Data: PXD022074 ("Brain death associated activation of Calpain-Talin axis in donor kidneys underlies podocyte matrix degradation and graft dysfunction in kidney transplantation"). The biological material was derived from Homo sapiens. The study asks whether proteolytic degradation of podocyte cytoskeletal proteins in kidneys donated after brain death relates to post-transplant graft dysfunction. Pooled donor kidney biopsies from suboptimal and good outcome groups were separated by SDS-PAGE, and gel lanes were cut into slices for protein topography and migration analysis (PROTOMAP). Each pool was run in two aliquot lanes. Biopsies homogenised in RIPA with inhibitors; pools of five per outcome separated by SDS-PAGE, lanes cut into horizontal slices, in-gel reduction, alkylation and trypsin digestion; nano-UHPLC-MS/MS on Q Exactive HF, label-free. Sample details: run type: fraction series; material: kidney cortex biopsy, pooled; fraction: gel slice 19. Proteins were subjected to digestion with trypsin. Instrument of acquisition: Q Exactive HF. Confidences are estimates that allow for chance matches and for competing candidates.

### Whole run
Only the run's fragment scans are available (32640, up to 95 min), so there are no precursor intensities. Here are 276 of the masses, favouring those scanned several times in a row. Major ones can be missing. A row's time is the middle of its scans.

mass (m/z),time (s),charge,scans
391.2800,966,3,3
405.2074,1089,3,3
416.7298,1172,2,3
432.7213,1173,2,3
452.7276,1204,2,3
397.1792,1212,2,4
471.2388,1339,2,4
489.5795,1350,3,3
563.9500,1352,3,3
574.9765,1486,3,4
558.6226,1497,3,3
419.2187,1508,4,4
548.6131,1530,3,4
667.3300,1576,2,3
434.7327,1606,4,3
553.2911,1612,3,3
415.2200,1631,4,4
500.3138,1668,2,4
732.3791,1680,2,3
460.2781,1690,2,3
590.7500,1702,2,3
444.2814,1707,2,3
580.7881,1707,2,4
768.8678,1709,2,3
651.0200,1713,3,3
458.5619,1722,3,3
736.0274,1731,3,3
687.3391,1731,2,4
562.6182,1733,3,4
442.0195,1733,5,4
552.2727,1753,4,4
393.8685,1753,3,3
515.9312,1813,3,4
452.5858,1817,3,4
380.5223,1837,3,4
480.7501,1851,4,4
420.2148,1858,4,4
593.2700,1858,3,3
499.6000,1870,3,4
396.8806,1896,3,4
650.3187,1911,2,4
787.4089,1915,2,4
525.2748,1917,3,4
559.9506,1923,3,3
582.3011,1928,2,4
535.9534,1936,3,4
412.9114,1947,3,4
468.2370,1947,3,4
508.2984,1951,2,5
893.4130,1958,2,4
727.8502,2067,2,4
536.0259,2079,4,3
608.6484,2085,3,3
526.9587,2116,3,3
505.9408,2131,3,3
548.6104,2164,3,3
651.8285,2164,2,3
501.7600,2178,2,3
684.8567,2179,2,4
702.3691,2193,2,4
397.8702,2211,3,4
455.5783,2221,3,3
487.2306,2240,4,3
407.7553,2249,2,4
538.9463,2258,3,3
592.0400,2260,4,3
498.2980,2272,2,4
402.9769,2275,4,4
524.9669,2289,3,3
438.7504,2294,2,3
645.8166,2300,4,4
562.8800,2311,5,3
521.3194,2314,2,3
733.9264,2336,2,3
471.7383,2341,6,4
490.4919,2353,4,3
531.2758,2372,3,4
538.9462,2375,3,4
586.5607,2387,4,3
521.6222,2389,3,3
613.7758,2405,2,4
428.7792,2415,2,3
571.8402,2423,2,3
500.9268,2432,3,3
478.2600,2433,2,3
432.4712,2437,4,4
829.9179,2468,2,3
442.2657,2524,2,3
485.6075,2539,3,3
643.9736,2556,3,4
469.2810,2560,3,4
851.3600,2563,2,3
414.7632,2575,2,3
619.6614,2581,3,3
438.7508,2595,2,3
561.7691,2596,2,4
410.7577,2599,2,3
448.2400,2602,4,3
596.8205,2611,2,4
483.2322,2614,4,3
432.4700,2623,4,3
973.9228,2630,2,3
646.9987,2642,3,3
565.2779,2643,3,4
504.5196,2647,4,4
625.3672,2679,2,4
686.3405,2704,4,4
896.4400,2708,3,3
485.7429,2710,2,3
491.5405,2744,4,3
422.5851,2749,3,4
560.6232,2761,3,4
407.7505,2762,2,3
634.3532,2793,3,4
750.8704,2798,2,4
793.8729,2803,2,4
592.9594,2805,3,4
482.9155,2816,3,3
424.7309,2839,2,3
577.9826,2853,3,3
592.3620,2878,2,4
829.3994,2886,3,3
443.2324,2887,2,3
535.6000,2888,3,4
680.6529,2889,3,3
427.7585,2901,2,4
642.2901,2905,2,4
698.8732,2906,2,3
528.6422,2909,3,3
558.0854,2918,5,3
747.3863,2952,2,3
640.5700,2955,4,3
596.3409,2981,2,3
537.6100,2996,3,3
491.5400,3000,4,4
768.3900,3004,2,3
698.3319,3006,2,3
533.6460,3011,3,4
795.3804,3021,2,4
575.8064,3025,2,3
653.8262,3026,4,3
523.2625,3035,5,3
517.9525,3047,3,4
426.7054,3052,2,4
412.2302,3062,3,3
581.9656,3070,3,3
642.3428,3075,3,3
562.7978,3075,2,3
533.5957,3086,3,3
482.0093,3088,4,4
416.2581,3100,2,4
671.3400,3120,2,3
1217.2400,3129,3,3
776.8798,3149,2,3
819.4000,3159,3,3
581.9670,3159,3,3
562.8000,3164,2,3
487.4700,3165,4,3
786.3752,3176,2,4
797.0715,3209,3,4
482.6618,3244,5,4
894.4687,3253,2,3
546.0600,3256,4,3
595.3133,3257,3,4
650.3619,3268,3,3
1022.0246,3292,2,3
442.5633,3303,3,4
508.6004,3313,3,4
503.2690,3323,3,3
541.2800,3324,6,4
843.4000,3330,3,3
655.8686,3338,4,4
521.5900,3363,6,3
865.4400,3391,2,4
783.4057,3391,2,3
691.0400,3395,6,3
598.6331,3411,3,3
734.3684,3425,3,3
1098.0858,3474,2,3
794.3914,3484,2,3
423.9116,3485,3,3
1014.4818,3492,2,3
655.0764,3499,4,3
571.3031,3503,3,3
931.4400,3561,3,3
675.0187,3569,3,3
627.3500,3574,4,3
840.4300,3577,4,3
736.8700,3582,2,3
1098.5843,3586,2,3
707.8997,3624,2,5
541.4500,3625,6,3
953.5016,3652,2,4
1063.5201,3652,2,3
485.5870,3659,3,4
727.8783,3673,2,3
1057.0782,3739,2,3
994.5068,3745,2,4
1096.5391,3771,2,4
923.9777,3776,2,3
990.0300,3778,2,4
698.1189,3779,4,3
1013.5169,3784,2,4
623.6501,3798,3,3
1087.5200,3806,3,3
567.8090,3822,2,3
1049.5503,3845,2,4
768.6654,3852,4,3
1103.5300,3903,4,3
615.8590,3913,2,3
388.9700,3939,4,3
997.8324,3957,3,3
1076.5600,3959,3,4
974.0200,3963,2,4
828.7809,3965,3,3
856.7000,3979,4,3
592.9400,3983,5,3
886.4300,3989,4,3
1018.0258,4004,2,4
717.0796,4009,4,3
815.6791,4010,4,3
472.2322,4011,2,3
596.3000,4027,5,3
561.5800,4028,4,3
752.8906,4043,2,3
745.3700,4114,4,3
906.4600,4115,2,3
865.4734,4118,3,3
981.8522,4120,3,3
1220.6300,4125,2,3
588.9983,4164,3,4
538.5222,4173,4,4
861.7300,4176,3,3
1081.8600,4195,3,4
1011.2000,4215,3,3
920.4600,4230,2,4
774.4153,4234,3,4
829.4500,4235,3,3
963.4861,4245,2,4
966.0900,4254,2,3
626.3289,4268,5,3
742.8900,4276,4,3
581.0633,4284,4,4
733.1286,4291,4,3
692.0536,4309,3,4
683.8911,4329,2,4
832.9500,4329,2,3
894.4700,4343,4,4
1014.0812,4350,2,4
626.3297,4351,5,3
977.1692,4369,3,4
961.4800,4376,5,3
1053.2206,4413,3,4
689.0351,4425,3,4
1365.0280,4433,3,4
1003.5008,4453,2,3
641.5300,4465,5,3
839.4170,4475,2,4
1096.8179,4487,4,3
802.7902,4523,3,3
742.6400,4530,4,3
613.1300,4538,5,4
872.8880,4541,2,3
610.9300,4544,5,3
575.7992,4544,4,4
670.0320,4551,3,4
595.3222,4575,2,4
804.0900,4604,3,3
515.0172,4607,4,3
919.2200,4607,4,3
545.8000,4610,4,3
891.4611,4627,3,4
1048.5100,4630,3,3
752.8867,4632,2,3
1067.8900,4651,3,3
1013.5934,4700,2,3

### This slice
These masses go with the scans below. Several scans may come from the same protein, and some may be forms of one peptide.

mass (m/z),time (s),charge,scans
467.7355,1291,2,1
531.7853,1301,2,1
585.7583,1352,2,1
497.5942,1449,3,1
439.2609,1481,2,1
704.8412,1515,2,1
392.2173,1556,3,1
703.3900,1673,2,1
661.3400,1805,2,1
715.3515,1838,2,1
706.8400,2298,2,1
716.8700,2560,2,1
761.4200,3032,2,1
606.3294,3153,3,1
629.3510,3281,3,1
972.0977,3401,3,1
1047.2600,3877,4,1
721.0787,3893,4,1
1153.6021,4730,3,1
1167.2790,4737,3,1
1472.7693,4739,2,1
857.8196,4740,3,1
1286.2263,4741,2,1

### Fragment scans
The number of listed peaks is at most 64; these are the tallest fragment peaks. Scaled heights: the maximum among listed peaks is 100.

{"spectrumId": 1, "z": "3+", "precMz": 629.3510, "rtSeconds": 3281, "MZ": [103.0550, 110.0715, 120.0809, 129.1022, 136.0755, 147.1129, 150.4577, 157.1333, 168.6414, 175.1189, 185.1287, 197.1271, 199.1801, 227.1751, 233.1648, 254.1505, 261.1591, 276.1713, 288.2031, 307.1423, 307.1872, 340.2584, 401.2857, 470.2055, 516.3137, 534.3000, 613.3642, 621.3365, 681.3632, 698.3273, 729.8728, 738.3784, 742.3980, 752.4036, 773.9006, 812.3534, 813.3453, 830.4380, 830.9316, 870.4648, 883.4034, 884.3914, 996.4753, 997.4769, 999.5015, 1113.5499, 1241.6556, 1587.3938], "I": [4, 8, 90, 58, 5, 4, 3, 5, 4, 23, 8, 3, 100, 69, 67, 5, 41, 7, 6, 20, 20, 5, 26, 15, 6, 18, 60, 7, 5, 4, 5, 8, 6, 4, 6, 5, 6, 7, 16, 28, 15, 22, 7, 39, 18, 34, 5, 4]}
Peak labels:
y_1 +R: 175.1189
y_2 +I: 288.2031
y_3 +L: 401.2857
y_4 +D: 516.3137
y_5 +P: 613.3642
y_5^2: 307.1872
y_6 +E: 742.3980
y_8 +GA: 870.4648
y_9 +E: 999.5015
y_10 +N: 1113.5499
y_11 +K: 1241.6556
y_11^2: 621.3365
y_13^2 +SF: 738.3784
y_14^2 +A: 773.9006
y_15^2 +L: 830.4380
b_2 +LL: 227.1751
b_3 +L: 340.2584
y_13-17^2: 729.8728
a_2: 199.1801
internal-LA-28: 157.1333
internal-LA: 185.1287
internal-FK: 276.1713
imm F: 120.0809
Interpretation: LLLASFKNEGAEPDLIR
Match probability: 99%
Protein: Syntaxin-8 (STX8, Q9UNK0)

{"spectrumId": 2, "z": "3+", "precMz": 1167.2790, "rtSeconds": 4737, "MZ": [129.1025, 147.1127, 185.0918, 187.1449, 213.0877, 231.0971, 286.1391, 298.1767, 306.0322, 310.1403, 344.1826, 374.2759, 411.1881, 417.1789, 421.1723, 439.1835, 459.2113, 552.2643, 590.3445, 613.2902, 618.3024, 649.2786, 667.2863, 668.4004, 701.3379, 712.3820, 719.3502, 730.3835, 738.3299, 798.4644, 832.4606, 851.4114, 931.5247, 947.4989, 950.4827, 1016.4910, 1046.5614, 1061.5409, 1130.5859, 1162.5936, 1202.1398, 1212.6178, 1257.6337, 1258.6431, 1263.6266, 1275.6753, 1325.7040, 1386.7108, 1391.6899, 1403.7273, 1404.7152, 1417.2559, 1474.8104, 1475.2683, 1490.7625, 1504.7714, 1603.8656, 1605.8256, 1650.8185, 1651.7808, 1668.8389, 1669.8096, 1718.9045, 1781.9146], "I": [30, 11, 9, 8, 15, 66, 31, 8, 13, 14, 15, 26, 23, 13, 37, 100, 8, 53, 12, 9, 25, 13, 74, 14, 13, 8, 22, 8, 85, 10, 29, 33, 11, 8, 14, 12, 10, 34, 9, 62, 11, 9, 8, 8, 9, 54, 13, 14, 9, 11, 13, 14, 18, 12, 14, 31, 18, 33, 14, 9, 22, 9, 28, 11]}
Peak labels:
y_1 +K: 147.1127
y_3 +KV: 374.2759
y_5 +SE: 590.3445
y_8 +DEL: 947.4989
y_9 +N: 1061.5409
y_10 +T: 1162.5936
y_11 +L: 1275.6753
y_12 +Q: 1403.7273
y_13 +T: 1504.7714
y_14 +T: 1605.8256
y_15 +L: 1718.9045
y_21^2: 1202.1398
y_25^2: 1417.2559
y_26^2 +D: 1474.8104
b_3 +[Gln->pyro-Glu]-QPT: 310.1403
b_4 +E: 439.1835
b_5 +L: 552.2643
b_6 +D: 667.2863
b_7 +A: 738.3299
b_8 +L: 851.4114
b_9 +V: 950.4827
b_13: 1404.7152
b_15 +YT: 1668.8389
b_16 +I: 1781.9146
y_1-18: 129.1025
y_11-17: 1258.6431
b_4-18: 421.1723
b_6-18: 649.2786
b_13-18: 1386.7108
b_15-18: 1650.8185
b_15-17: 1651.7808
b_27-17^2: 1490.7625
a_4: 411.1881
internal-TE-18: 213.0877
internal-TE: 231.0971
internal-TEL: 344.1826
Interpretation: [Gln->pyro-Glu]-QPTELDALVFGHLYTILTTQLTNDELSEKVK
Match probability: 99%
Protein: Metaxin-2 (MTX2, O75431)

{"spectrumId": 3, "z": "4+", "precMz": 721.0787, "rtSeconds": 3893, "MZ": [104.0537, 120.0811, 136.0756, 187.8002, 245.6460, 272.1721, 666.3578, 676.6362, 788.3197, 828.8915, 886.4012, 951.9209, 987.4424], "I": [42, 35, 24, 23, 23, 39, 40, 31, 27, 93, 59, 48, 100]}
Peak labels:
y_2 +PR: 272.1721
y_6: 666.3578
y_14^2: 828.8915
y_15^2 +D: 886.4012
y_16^2 +M: 951.9209
y_17^2 +A: 987.4424
imm M: 104.0537
imm F: 120.0811
Interpretation: M[Oxidation]PNTFMAVAMDLC[Carbamidomethyl]DRDSPFGSIHPR
Match probability: 50%
Alternative assignments: MPNTFM[Oxidation]AVAMDLC[Carbamidomethyl]DRDSPFGSIHPR [35%]
Positional isomers that this scan does not fully resolve.
Protein: Sialate O-acetylesterase (SIAE, Q9HAT2)

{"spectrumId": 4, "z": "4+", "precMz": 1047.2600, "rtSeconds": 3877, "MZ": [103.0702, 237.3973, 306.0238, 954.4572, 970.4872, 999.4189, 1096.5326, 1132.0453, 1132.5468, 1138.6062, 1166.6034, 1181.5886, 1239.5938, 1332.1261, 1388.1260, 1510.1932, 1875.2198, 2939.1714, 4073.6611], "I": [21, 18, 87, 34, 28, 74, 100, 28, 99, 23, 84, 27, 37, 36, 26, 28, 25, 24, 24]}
Peak labels:
y_19^2: 1096.5326
y_20^2 +A: 1132.0453
y_21^2 +V: 1181.5886
y_24^2 +GED: 1332.1261
b_9: 970.4872
b_11 +PV: 1166.6034
y_25-17^2: 1388.1260
a_11: 1138.6062
y_20^2 isotope: 1132.5468
Interpretation: GEQGLLRTDPVPEEGEDVAATISATETLSEEEQEELRR with an M+2 precursor
Match probability: 60%
Protein: a variant or close relative of Tumor protein D52 (TPD52, P55327), if the peptide is right

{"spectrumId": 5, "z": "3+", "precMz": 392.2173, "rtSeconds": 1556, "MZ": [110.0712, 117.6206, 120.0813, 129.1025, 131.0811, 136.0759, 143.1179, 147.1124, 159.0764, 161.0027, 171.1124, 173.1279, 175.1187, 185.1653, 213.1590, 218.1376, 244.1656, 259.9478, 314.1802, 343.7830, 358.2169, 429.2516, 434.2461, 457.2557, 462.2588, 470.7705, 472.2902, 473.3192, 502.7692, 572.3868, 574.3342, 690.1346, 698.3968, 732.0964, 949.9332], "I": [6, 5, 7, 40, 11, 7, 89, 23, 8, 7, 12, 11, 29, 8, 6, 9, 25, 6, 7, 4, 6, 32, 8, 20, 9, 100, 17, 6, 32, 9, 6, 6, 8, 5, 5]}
Peak labels:
y_1 +R: 175.1187
y_4 +PLS: 472.2902
y_6^2 +SR: 358.2169
y_8^2 +AA: 429.2516
y_9^2 +M[Oxidation]: 502.7692
b_2 +GI: 171.1124
b_9^2: 457.2557
y_6-17: 698.3968
y_9-64^2: 470.7705
a_2: 143.1179
internal-AS-28: 131.0811
internal-AS: 159.0764
Interpretation: GIM[Oxidation]AASRPLSR
Match probability: 99%
Protein: Isoform 1 of Oxaloacetate tautomerase FAHD1, mitochondrial (FAHD1, Q6P587-1)

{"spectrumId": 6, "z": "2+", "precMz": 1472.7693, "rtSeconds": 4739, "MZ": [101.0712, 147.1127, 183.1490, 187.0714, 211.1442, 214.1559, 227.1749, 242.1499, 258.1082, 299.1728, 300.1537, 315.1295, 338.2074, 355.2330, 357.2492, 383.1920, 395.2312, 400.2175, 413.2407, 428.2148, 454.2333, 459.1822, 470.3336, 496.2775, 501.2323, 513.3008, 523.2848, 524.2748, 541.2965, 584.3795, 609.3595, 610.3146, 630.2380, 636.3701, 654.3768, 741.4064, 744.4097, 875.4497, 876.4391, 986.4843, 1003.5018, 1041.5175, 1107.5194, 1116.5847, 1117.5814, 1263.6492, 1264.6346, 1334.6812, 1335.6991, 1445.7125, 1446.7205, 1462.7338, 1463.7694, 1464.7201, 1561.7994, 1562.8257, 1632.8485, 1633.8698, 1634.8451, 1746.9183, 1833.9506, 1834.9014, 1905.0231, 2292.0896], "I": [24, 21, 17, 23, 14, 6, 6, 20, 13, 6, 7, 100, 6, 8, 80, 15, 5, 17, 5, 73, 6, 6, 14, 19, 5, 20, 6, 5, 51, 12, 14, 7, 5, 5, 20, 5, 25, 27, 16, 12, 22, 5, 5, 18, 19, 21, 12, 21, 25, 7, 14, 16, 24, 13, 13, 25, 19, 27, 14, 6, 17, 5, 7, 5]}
Peak labels:
y_1 +K: 147.1127
y_3 +PI: 357.2492
y_4 +L: 470.3336
y_5 +N: 584.3795
y_6 +C[Carbamidomethyl]: 744.4097
y_7 +M: 875.4497
y_8 +Q: 1003.5018
y_9 +L: 1116.5847
y_10 +F: 1263.6492
y_11 +A: 1334.6812
y_12 +Q: 1462.7338
y_13 +V: 1561.7994
y_14 +A: 1632.8485
b_2 +GE: 187.0714
b_3 +Q: 315.1295
b_4 +I: 428.2148
b_5 +L: 541.2965
b_6 +L: 654.3768
b_7 +S: 741.4064
b_10 +DNA: 1041.5175
y_8-17: 986.4843
y_12-17: 1445.7125
b_5-18: 523.2848
b_5-17: 524.2748
b_6-18: 636.3701
a_4: 400.2175
a_5: 513.3008
precursor-18^2: 1463.7694
internal-LP-28: 183.1490
internal-LP: 211.1442
internal-QI-28: 214.1559
internal-IL: 227.1749
internal-QI: 242.1499
internal-EQ: 258.1082
internal-AVQ: 299.1728
internal-QIL: 355.2330
imm Q: 101.0712
y_9 isotope: 1117.5814
Interpretation: GEQILLSDNAASLAVQAFLQMC[Carbamidomethyl]NLPIK
Match probability: 99%
Protein: Metaxin-2 (MTX2, O75431)

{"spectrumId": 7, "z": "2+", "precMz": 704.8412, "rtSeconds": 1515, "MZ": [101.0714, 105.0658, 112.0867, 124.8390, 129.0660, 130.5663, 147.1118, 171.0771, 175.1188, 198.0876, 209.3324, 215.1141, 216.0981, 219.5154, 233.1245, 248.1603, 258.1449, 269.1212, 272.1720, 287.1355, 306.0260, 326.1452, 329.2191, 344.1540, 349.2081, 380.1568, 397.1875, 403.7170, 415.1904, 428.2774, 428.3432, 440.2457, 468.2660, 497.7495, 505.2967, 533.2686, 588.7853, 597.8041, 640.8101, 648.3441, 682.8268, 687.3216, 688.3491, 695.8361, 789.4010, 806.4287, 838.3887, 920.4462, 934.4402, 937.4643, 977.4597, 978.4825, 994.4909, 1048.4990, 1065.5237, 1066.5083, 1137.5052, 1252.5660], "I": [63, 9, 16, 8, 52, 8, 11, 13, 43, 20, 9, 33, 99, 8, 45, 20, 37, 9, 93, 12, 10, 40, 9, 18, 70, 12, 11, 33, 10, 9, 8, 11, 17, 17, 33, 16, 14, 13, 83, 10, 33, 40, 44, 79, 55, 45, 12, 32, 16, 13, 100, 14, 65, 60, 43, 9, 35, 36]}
Peak labels:
y_1 +R: 175.1188
y_2 +P: 272.1720
y_3 +R: 428.2774
y_7: 806.4287
y_7^2: 403.7170
y_8 +M: 937.4643
y_9 +G: 994.4909
y_9^2: 497.7495
y_10 +A: 1065.5237
y_10^2: 533.2686
y_12^2 +SQ: 640.8101
b_2 +GA: 129.0660
b_3 +S: 216.0981
b_4 +Q: 344.1540
b_5 +A: 415.1904
b_12: 1137.5052
y_4-17: 468.2660
y_6-17: 688.3491
y_7-17: 789.4010
y_8-17: 920.4462
y_9-17: 977.4597
y_10-17: 1048.4990
y_11-17^2: 588.7853
b_3-18: 198.0876
b_4-18: 326.1452
b_5-18: 397.1875
a_2: 101.0714
precursor-18^2: 695.8361
internal-ASQ: 287.1355
imm R-17: 112.0867
Interpretation: GASQAGMTGYGRPR
Match probability: 99%
Protein: Transgelin (TAGLN, Q01995)

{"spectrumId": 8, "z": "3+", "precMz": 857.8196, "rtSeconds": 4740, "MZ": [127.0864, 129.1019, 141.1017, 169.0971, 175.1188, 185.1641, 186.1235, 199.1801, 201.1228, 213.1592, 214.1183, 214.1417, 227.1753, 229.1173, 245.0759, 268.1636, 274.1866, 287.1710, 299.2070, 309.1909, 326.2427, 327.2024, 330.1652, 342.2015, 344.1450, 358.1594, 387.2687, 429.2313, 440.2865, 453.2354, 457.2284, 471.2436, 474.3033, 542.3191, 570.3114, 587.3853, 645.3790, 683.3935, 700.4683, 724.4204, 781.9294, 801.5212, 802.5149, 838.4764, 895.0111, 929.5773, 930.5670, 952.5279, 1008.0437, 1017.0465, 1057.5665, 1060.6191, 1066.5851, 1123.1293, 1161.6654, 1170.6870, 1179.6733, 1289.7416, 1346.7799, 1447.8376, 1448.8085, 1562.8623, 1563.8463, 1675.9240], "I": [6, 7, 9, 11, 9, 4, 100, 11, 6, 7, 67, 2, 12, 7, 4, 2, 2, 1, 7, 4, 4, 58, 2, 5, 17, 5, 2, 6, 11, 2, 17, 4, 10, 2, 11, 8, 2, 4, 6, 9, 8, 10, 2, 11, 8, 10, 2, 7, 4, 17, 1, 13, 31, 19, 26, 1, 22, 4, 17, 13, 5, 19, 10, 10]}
Peak labels:
y_1 +R: 175.1188
y_2 +V: 274.1866
y_3 +L: 387.2687
y_4 +S: 474.3033
y_5 +L: 587.3853
y_6 +L: 700.4683
y_7 +T: 801.5212
y_8 +Q: 929.5773
y_9 +M: 1060.6191
y_10 +T: 1161.6654
y_11 +K: 1289.7416
y_11^2: 645.3790
y_12 +G: 1346.7799
y_13 +T: 1447.8376
y_13^2: 724.4204
y_14 +D: 1562.8623
y_14^2: 781.9294
y_15 +I: 1675.9240
y_15^2: 838.4764
y_16^2 +I: 895.0111
y_17^2 +D: 952.5279
y_18^2 +E: 1017.0465
y_19^2 +V: 1066.5851
y_20^2 +I: 1123.1293
y_21^2 +L: 1179.6733
b_2 +NV: 214.1183
b_3 +L: 327.2024
b_4 +I: 440.2865
y_18-18^2: 1008.0437
y_19-18^2: 1057.5665
b_3-18: 309.1909
a_2: 186.1235
a_3: 299.2070
internal-VL-28: 185.1641
internal-LI-28: 199.1801
internal-LS: 201.1228
internal-VL: 213.1592
internal-LI: 227.1753
internal-VE: 229.1173
internal-ED: 245.0759
internal-TGK: 287.1710
internal-VLI: 326.2427
internal-IDT: 330.1652
internal-IVE: 342.2015
internal-VED: 344.1450
internal-EDI: 358.1594
internal-IVED: 457.2284
internal-EDII: 471.2436
Interpretation: NVLIVEDIIDTGKTMQTLLSLVR
Match probability: 99%
Protein: Hypoxanthine-guanine phosphoribosyltransferase (HPRT1, P00492)

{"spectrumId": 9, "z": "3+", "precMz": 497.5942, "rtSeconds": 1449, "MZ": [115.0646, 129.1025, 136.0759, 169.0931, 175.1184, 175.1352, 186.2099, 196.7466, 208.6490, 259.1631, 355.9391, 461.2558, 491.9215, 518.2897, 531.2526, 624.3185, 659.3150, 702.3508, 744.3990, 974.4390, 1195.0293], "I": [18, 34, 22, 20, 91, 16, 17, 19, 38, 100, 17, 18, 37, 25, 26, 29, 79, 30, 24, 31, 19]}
Peak labels:
y_1 +R: 175.1184
y_4^2 +SVR: 259.1631
y_11^2: 624.3185
b_5: 531.2526
b_6 +Q: 659.3150
b_9 +ISD: 974.4390
y_6-17: 702.3508
precursor-17^3: 491.9215
Interpretation: SRSAEQISDSVRR
Match probability: 90%
Protein: Protein SCO2 homolog, mitochondrial (SCO2, O43819)

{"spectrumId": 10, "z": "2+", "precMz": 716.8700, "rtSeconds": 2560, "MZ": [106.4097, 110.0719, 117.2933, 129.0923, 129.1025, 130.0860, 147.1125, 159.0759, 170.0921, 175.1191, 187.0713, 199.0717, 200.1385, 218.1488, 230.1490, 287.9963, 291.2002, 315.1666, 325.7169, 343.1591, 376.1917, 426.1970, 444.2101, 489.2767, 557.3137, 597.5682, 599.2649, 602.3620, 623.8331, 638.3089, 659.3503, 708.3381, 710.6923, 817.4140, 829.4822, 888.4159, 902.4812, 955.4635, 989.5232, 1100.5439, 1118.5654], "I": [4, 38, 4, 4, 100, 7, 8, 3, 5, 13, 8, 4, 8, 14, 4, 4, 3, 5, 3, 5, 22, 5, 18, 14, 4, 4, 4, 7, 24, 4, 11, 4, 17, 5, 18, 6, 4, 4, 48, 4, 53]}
Peak labels:
y_1 +R: 175.1191
y_3 +SN: 376.1917
y_4 +L: 489.2767
y_5 +L: 602.3620
y_7 +LN: 829.4822
y_8 +C[Carbamidomethyl]: 989.5232
y_9 +E: 1118.5654
y_10^2 +K: 623.8331
y_11^2 +A: 659.3503
b_2 +DA: 187.0713
b_3 +K: 315.1666
b_4 +E: 444.2101
y_9-18: 1100.5439
b_4-18: 426.1970
a_2: 159.0759
internal-AK: 200.1385
Interpretation: DAKEC[Carbamidomethyl]LNLLSNR
Match probability: 90%
Protein: Metaxin-3 (MTX3, Q5HYI7)

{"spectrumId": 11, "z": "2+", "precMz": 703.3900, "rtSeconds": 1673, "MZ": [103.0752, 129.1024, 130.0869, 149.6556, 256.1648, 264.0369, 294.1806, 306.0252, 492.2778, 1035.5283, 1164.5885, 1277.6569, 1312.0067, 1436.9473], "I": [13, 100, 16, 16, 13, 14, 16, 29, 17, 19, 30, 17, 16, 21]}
Peak labels:
y_2 +FK: 294.1806
y_4 +PT: 492.2778
y_9: 1035.5283
y_10 +E: 1164.5885
y_11 +L: 1277.6569
y_1-18: 129.1024
y_1-17: 130.0869
Interpretation: KLEDVKNSPTFK
Match probability: 90%
Protein: Tumor protein D52 (TPD52, P55327)

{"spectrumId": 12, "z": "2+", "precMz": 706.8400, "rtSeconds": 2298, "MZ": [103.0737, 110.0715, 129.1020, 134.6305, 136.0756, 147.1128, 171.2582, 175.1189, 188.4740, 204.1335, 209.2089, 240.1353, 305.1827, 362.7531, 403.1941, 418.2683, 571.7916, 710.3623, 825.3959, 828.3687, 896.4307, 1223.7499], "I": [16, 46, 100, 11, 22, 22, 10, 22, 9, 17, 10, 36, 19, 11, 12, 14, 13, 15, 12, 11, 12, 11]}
Peak labels:
y_1 +K: 147.1128
y_3 +SA: 305.1827
y_4 +L: 418.2683
y_6 +YE: 710.3623
y_7 +D: 825.3959
y_8 +A: 896.4307
b_2 +[Gln->pyro-Glu]-QK: 240.1353
b_3 +Y: 403.1941
y_1-18: 129.1020
imm Y: 136.0756
Interpretation: [Gln->pyro-Glu]-QKYNADYELSAK
Match probability: 99%
Protein: Metaxin-3 (MTX3, Q5HYI7)

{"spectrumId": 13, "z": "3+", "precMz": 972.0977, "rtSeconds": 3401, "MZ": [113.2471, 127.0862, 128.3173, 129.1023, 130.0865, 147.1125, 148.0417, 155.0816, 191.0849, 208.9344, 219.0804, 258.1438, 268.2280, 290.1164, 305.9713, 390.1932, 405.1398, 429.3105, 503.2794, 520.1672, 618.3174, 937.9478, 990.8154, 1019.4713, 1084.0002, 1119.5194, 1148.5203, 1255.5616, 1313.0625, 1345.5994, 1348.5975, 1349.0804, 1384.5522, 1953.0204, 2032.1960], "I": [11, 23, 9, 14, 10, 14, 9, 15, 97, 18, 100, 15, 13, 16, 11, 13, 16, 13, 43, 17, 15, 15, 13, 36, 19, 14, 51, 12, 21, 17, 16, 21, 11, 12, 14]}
Peak labels:
y_1 +K: 147.1125
y_3 +NE: 390.1932
y_4 +L: 503.2794
y_5 +D: 618.3174
y_9: 1119.5194
y_11 +PE: 1345.5994
y_15^2: 937.9478
y_16^2 +Y: 1019.4713
y_17^2 +E: 1084.0002
y_18^2 +E: 1148.5203
y_20^2 +DV: 1255.5616
y_21^2 +D: 1313.0625
y_22^2 +A: 1348.5975
b_2 +M[Oxidation]A: 219.0804
b_3 +A: 290.1164
b_4 +D: 405.1398
b_5 +D: 520.1672
y_1-18: 129.1023
y_1-17: 130.0865
y_2-18: 258.1438
b_2-64: 155.0816
a_2: 191.0849
Interpretation: M[Oxidation]AADDVEEYMIERPEPEFQDLNEK
Match probability: 99%
Protein: Programmed cell death protein 10 (PDCD10, Q9BUL8)

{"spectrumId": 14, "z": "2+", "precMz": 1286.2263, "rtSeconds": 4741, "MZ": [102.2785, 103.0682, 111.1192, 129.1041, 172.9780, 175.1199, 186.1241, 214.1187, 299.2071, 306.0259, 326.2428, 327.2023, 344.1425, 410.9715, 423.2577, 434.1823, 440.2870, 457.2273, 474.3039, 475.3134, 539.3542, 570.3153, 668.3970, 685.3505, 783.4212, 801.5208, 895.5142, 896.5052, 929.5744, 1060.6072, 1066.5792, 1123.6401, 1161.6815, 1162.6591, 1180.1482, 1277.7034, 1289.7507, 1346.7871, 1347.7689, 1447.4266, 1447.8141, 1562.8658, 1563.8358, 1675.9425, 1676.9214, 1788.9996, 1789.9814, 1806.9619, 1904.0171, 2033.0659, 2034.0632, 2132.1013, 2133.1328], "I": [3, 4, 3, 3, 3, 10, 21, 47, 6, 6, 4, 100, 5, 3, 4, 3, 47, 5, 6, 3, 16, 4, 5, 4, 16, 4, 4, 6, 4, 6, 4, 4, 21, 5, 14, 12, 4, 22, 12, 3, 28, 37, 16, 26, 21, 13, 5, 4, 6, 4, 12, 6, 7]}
The same neutral mass as scan 8, at another charge and at about the same time. The peaks in common include scan 8's y_9, y_10, y_11, y_12, y_13, y_14, y_15 and y_19^2.
Peak labels:
y_1 +R: 175.1199
y_4 +SLV: 474.3039
y_7 +TLL: 801.5208
y_8 +Q: 929.5744
y_9 +M: 1060.6072
y_10 +T: 1161.6815
y_11 +K: 1289.7507
y_12 +G: 1346.7871
y_13 +T: 1447.8141
y_14 +D: 1562.8658
y_15 +I: 1675.9425
y_16 +I: 1788.9996
y_17 +D: 1904.0171
y_18 +E: 2033.0659
y_19^2 +V: 1066.5792
b_2 +NV: 214.1187
b_3 +L: 327.2023
b_4 +I: 440.2870
b_5 +V: 539.3542
b_6 +E: 668.3970
b_7 +D: 783.4212
b_8 +I: 896.5052
b_4-17: 423.2577
a_2: 186.1241
a_3: 299.2071
precursor-17^2: 1277.7034
internal-VLI: 326.2428
internal-VED: 344.1425
internal-IVED: 457.2273
Interpretation: NVLIVEDIIDTGKTMQTLLSLVR
Match probability: 99%
Protein: Hypoxanthine-guanine phosphoribosyltransferase (HPRT1, P00492)

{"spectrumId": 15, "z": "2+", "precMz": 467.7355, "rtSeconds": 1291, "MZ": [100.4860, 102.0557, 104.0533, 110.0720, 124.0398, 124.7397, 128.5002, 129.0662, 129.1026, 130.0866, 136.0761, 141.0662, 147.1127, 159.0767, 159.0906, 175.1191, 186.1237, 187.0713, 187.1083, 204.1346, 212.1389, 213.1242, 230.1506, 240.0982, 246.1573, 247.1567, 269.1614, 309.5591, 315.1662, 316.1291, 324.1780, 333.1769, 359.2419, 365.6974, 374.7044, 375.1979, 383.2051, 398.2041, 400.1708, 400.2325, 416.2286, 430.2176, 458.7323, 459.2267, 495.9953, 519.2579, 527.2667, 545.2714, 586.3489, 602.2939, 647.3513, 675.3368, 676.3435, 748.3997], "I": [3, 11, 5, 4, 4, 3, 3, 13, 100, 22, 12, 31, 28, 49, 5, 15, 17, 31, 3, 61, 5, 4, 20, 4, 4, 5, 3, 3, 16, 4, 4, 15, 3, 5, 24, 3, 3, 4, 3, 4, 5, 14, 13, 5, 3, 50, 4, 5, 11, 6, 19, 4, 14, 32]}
Peak labels:
y_1 +K: 147.1127
y_2 +G: 204.1346
y_3 +E: 333.1769
y_4 +W: 519.2579
y_5 +K: 647.3513
y_5^2: 324.1780
y_6 +T: 748.3997
y_6^2: 374.7044
b_2 +GE: 187.0713
b_5 +TKW: 602.2939
y_1-18: 129.1026
y_1-17: 130.0866
y_2-18: 186.1237
y_2-17: 187.1083
y_3-18: 315.1662
y_6-18^2: 365.6974
y_7-18^2: 430.2176
b_4-18: 398.2041
a_2: 159.0767
precursor-18^2: 458.7323
precursor-17^2: 459.2267
internal-TK-18: 212.1389
internal-TK: 230.1506
internal-WE: 316.1291
internal-TKW: 416.2286
internal-ETKW: 545.2714
imm E: 102.0557
imm W: 159.0906
Interpretation: GETKWEGK
Match probability: 99%
Protein: UPF0462 protein C4orf33 (C4orf33, Q8N1A6)

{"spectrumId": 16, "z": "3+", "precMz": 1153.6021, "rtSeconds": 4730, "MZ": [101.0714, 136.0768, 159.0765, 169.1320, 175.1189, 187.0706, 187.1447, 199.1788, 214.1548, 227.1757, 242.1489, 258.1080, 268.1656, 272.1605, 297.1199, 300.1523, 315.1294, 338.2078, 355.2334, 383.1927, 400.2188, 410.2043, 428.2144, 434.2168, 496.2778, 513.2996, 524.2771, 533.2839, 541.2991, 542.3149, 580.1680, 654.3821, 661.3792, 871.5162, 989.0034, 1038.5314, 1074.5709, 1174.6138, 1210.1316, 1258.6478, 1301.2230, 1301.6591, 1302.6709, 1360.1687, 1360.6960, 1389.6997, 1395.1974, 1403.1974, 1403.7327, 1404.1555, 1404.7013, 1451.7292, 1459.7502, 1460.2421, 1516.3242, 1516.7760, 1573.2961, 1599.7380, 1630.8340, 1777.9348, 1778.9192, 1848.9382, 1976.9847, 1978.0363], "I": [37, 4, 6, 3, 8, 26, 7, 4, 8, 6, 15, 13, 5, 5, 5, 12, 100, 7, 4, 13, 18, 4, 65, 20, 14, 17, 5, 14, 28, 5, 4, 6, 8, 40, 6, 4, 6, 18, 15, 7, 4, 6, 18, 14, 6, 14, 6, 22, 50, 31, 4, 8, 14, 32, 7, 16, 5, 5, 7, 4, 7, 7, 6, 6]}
Compared with scan 6, this peptide measures about 514.26 Da heavier. Recurring here: scan 6's b_2, b_3, b_4, b_5 and b_6. Shifted by that mass: scan 6's y_1 to 661.3792 (y_5 here), y_3 to 871.5162 (y_7 here), y_7 to 1389.6997 (y_11 here), y_9 to 1630.8340 (y_13 here), y_10 to 1777.9348 (y_14 here).
Peak labels:
y_1 +R: 175.1189
y_3 +VC[Carbamidomethyl]: 434.2168
y_4 +V: 533.2839
y_5 +K: 661.3792
y_7 +PI: 871.5162
y_11: 1389.6997
y_13 +LQ: 1630.8340
y_14 +F: 1777.9348
y_15 +A: 1848.9382
y_16 +Q: 1976.9847
y_16^2: 989.0034
y_17^2 +V: 1038.5314
y_25^2: 1403.1974
y_26^2 +L: 1459.7502
y_27^2 +L: 1516.3242
b_2 +GE: 187.0706
b_3 +Q: 315.1294
b_4 +I: 428.2144
b_5 +L: 541.2991
b_6 +L: 654.3821
b_3-18: 297.1199
b_4-18: 410.2043
b_5-17: 524.2771
a_2: 159.0765
a_4: 400.2188
a_5: 513.2996
internal-IL-28: 199.1788
internal-QI-28: 214.1548
internal-IL: 227.1757
internal-QI: 242.1489
internal-EQ: 258.1080
internal-ASL: 272.1605
internal-QIL: 355.2334
imm Q: 101.0714
y_26^2 isotope: 1460.2421
Interpretation: GEQILLSDNAASLAVQAFLQMC[Carbamidomethyl]NLPIKVVC[Carbamidomethyl]R
Match probability: 98%
Protein: Metaxin-2 (MTX2, O75431)

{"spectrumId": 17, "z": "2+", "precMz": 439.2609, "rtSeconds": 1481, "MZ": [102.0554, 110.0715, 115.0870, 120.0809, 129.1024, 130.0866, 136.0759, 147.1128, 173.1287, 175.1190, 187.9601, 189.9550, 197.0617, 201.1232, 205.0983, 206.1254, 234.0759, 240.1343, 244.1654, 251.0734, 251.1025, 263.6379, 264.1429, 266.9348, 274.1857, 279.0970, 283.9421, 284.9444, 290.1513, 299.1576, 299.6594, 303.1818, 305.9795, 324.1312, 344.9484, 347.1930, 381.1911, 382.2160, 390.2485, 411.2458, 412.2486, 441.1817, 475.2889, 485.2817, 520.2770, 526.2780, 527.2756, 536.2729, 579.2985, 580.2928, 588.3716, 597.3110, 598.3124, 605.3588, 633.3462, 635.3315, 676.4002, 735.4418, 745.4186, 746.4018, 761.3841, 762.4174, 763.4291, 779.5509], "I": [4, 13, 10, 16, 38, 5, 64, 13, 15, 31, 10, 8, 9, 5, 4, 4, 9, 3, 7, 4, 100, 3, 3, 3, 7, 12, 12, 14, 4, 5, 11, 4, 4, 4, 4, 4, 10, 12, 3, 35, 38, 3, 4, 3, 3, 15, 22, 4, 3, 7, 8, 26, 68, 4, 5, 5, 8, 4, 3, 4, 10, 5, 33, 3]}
Peak labels:
y_1 +K: 147.1128
y_3 +AE: 347.1930
y_4 +K: 475.2889
y_5 +I: 588.3716
y_6 +F: 735.4418
b_3 +AAF: 290.1513
y_1-18: 129.1024
y_1-17: 130.0866
a_2: 115.0870
imm E: 102.0554
imm F: 120.0809
Interpretation: AAFIKAEK
Match probability: 90%
Protein: Programmed cell death protein 10 (PDCD10, Q9BUL8)

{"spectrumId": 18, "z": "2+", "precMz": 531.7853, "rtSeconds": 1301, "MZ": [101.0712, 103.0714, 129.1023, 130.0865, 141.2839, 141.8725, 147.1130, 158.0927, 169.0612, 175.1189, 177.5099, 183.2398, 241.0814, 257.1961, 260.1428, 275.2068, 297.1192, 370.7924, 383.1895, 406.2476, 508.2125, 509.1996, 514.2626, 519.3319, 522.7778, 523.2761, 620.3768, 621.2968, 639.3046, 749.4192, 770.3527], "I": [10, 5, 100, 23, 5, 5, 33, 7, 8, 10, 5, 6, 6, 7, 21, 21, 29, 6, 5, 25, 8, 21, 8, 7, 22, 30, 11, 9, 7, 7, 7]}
Peak labels:
y_1 +K: 147.1130
y_2 +K: 275.2068
y_3 +M: 406.2476
y_4 +I: 519.3319
y_5 +T: 620.3768
y_6 +E: 749.4192
y_1-18: 129.1023
y_1-17: 130.0865
y_2-18: 257.1961
b_2-17: 169.0612
b_3-17: 297.1192
b_6-18: 639.3046
b_7-18: 770.3527
a_1: 101.0712
a_2: 158.0927
precursor-18^2: 522.7778
precursor-17^2: 523.2761
internal-MK: 260.1428
Interpretation: QGQETIMKK
Match probability: 99%
Protein: Sialate O-acetylesterase (SIAE, Q9HAT2)

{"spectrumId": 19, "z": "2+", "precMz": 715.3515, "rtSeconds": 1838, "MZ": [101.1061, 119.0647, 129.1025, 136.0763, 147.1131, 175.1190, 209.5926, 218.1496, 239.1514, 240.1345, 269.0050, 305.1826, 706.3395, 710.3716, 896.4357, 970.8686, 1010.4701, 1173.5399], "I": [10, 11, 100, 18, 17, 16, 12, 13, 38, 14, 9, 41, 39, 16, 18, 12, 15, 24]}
Compared with scan 12, this peptide measures about 17.02 Da heavier. The peaks in common include that scan's y_1, y_3, y_6 and y_8.
Peak labels:
y_1 +K: 147.1131
y_2 +A: 218.1496
y_3 +S: 305.1826
y_6 +YEL: 710.3716
y_8 +AD: 896.4357
y_9 +N: 1010.4701
y_10 +Y: 1173.5399
y_1-18: 129.1025
b_2-18: 239.1514
b_2-17: 240.1345
precursor-18^2: 706.3395
imm K: 101.1061
imm Y: 136.0763
Interpretation: QKYNADYELSAK
Match probability: 99%
Protein: Metaxin-3 (MTX3, Q5HYI7)

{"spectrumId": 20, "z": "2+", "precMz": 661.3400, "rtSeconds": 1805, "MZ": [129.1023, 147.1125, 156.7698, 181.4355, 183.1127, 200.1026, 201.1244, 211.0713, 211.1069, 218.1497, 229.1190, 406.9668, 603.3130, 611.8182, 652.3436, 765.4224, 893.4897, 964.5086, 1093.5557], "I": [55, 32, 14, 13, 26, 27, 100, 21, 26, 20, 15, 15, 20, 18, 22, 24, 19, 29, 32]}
Peak labels:
y_1 +K: 147.1125
y_2 +A: 218.1497
y_5 +YRD: 652.3436
y_6 +I: 765.4224
y_7 +Q: 893.4897
y_8 +A: 964.5086
y_9 +E: 1093.5557
b_2 +EV: 229.1190
y_1-18: 129.1023
b_2-18: 211.1069
a_2: 201.1244
internal-AQ: 200.1026
Interpretation: EVEAQIYRDAK
Match probability: 99%
Protein: Metaxin-3 (MTX3, Q5HYI7)

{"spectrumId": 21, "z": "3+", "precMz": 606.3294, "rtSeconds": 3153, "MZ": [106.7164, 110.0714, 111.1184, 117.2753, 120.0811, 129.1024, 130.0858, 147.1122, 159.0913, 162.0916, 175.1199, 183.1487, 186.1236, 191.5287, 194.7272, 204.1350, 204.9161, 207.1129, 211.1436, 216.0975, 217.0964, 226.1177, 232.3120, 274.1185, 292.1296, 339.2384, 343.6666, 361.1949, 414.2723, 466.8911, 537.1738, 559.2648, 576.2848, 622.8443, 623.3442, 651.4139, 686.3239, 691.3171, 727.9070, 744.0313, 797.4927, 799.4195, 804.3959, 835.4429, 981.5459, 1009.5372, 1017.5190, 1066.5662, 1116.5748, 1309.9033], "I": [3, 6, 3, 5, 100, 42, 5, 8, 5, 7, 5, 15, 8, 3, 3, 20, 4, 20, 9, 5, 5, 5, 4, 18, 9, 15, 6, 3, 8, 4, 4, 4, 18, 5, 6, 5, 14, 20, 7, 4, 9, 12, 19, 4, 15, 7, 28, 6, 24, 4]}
Peak labels:
y_1 +R: 175.1199
y_2 +W: 361.1949
y_4 +NT: 576.2848
y_5 +D: 691.3171
y_6 +I: 804.3959
y_8 +NV: 1017.5190
y_9 +V: 1116.5748
y_10^2 +K: 622.8443
y_12^2 +PL: 727.9070
y_15^2 +SGA: 835.4429
b_3 +FSG: 292.1296
y_4-17: 559.2648
b_2-18: 217.0964
b_3-18: 274.1185
a_2: 207.1129
internal-PL-28: 183.1487
internal-PL: 211.1436
internal-NT: 216.0975
internal-GAP: 226.1177
internal-PLK: 339.2384
internal-PLKVNV: 651.4139
imm F: 120.0811
imm W: 159.0913
y_10^2 isotope: 623.3442
Interpretation: FSGAPLKVNVIDNTWR
Match probability: 99%
Protein: Metaxin-3 (MTX3, Q5HYI7)

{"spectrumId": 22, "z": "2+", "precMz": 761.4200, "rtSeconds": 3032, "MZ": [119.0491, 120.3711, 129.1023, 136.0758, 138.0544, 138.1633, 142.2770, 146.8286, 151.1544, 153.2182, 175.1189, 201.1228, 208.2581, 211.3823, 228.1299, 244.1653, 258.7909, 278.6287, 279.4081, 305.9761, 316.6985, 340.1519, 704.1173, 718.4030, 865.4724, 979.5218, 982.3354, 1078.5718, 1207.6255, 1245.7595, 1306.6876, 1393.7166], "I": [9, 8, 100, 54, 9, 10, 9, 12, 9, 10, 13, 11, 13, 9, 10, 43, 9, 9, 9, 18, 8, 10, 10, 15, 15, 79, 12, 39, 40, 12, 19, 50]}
Peak labels:
y_1 +R: 175.1189
y_6: 718.4030
y_7 +F: 865.4724
y_8 +N: 979.5218
y_9 +V: 1078.5718
y_10 +E: 1207.6255
y_11 +V: 1306.6876
y_12 +S: 1393.7166
Interpretation: KSVEVNFTESLLR
Match probability: 99%
Protein: Programmed cell death protein 10 (PDCD10, Q9BUL8)

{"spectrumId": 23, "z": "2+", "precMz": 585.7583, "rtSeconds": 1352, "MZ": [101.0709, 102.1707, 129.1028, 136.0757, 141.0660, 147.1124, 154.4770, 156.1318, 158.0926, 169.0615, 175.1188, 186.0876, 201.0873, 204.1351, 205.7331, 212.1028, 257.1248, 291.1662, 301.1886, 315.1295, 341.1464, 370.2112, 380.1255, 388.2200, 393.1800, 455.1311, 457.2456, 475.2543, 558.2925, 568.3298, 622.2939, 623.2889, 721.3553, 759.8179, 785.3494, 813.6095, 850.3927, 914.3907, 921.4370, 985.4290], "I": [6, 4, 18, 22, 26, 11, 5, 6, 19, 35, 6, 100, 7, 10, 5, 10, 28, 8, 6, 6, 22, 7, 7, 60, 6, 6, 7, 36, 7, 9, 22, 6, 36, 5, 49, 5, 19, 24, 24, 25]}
Peak labels:
y_1 +K: 147.1124
y_2 +G: 204.1351
y_3 +S: 291.1662
y_4 +P: 388.2200
y_5 +S: 475.2543
y_6 +M[Oxidation]: 622.2939
y_7 +Y: 785.3494
y_7^2: 393.1800
y_8 +E: 914.3907
y_9 +A: 985.4290
b_2 +AN: 186.0876
b_3 +A: 257.1248
y_1-18: 129.1028
y_4-18: 370.2112
y_5-18: 457.2456
y_6-64: 558.2925
y_7-64: 721.3553
y_8-64: 850.3927
y_9-64: 921.4370
b_2-17: 169.0615
a_2: 158.0926
internal-AE: 201.0873
internal-NAE: 315.1295
imm Y: 136.0757
Interpretation: ANAEYM[Oxidation]SPSGK
Match probability: 99%
Protein: Metaxin-2 (MTX2, O75431)

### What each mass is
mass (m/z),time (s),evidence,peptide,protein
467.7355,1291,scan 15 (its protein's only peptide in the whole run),GETKWEGK,C4orf33 (rests on one peptide)
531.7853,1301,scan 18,QGQETIMKK,SIAE
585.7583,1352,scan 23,ANAEYM[Oxidation]SPSGK,MTX2
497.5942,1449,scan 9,SRSAEQISDSVRR,SCO2
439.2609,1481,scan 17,AAFIKAEK,PDCD10
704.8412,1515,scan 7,GASQAGMTGYGRPR,TAGLN
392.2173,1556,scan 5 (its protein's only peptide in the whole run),GIM[Oxidation]AASRPLSR,FAHD1 (rests on one peptide)
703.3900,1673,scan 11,KLEDVKNSPTFK,TPD52
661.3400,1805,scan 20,EVEAQIYRDAK,MTX3
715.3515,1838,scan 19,QKYNADYELSAK,MTX3
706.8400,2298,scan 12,[Gln->pyro-Glu]-QKYNADYELSAK,MTX3
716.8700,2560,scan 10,DAKEC[Carbamidomethyl]LNLLSNR,MTX3
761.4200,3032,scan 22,KSVEVNFTESLLR,PDCD10
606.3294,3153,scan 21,FSGAPLKVNVIDNTWR,MTX3
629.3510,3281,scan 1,LLLASFKNEGAEPDLIR,STX8
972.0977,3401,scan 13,M[Oxidation]AADDVEEYMIERPEPEFQDLNEK,PDCD10
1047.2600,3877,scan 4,GEQGLLRTDPVPEEGEDVAATISATETLSEEEQEELRR with an M+2 precursor (uncertain),"a variant or close relative of TPD52, if the peptide is right"
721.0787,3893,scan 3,M[Oxidation]PNTFMAVAMDLC[Carbamidomethyl]DRDSPFGSIHPR (site uncertain),SIAE
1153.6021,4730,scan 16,GEQILLSDNAASLAVQAFLQMC[Carbamidomethyl]NLPIKVVC[Carbamidomethyl]R,MTX2
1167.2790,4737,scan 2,[Gln->pyro-Glu]-QPTELDALVFGHLYTILTTQLTNDELSEKVK,MTX2
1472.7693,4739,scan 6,GEQILLSDNAASLAVQAFLQMC[Carbamidomethyl]NLPIK,MTX2
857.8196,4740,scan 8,NVLIVEDIIDTGKTMQTLLSLVR,HPRT1
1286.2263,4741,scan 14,NVLIVEDIIDTGKTMQTLLSLVR,HPRT1

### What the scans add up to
- Scans 2, 6, 16 and 23: 4 peptides of Metaxin-2 (MTX2, O75431). These scans cover residues 30-71 and 207-237 of its 263 residues.
- Scans 3 and 18: 2 peptides of Sialate O-acetylesterase (SIAE, Q9HAT2). These scans cover residues 63-71 and 355-379 of its 523 residues.
- Scans 10, 12, 19, 20 and 21: 4 peptides of Metaxin-3 (MTX3, Q5HYI7). These scans cover residues 32-47, 76-87 and 164-183 of its 312 residues.
- Scans 13, 17 and 22: 3 peptides of Programmed cell death protein 10 (PDCD10, Q9BUL8). These scans cover residues 46-53 and 70-106 of its 212 residues.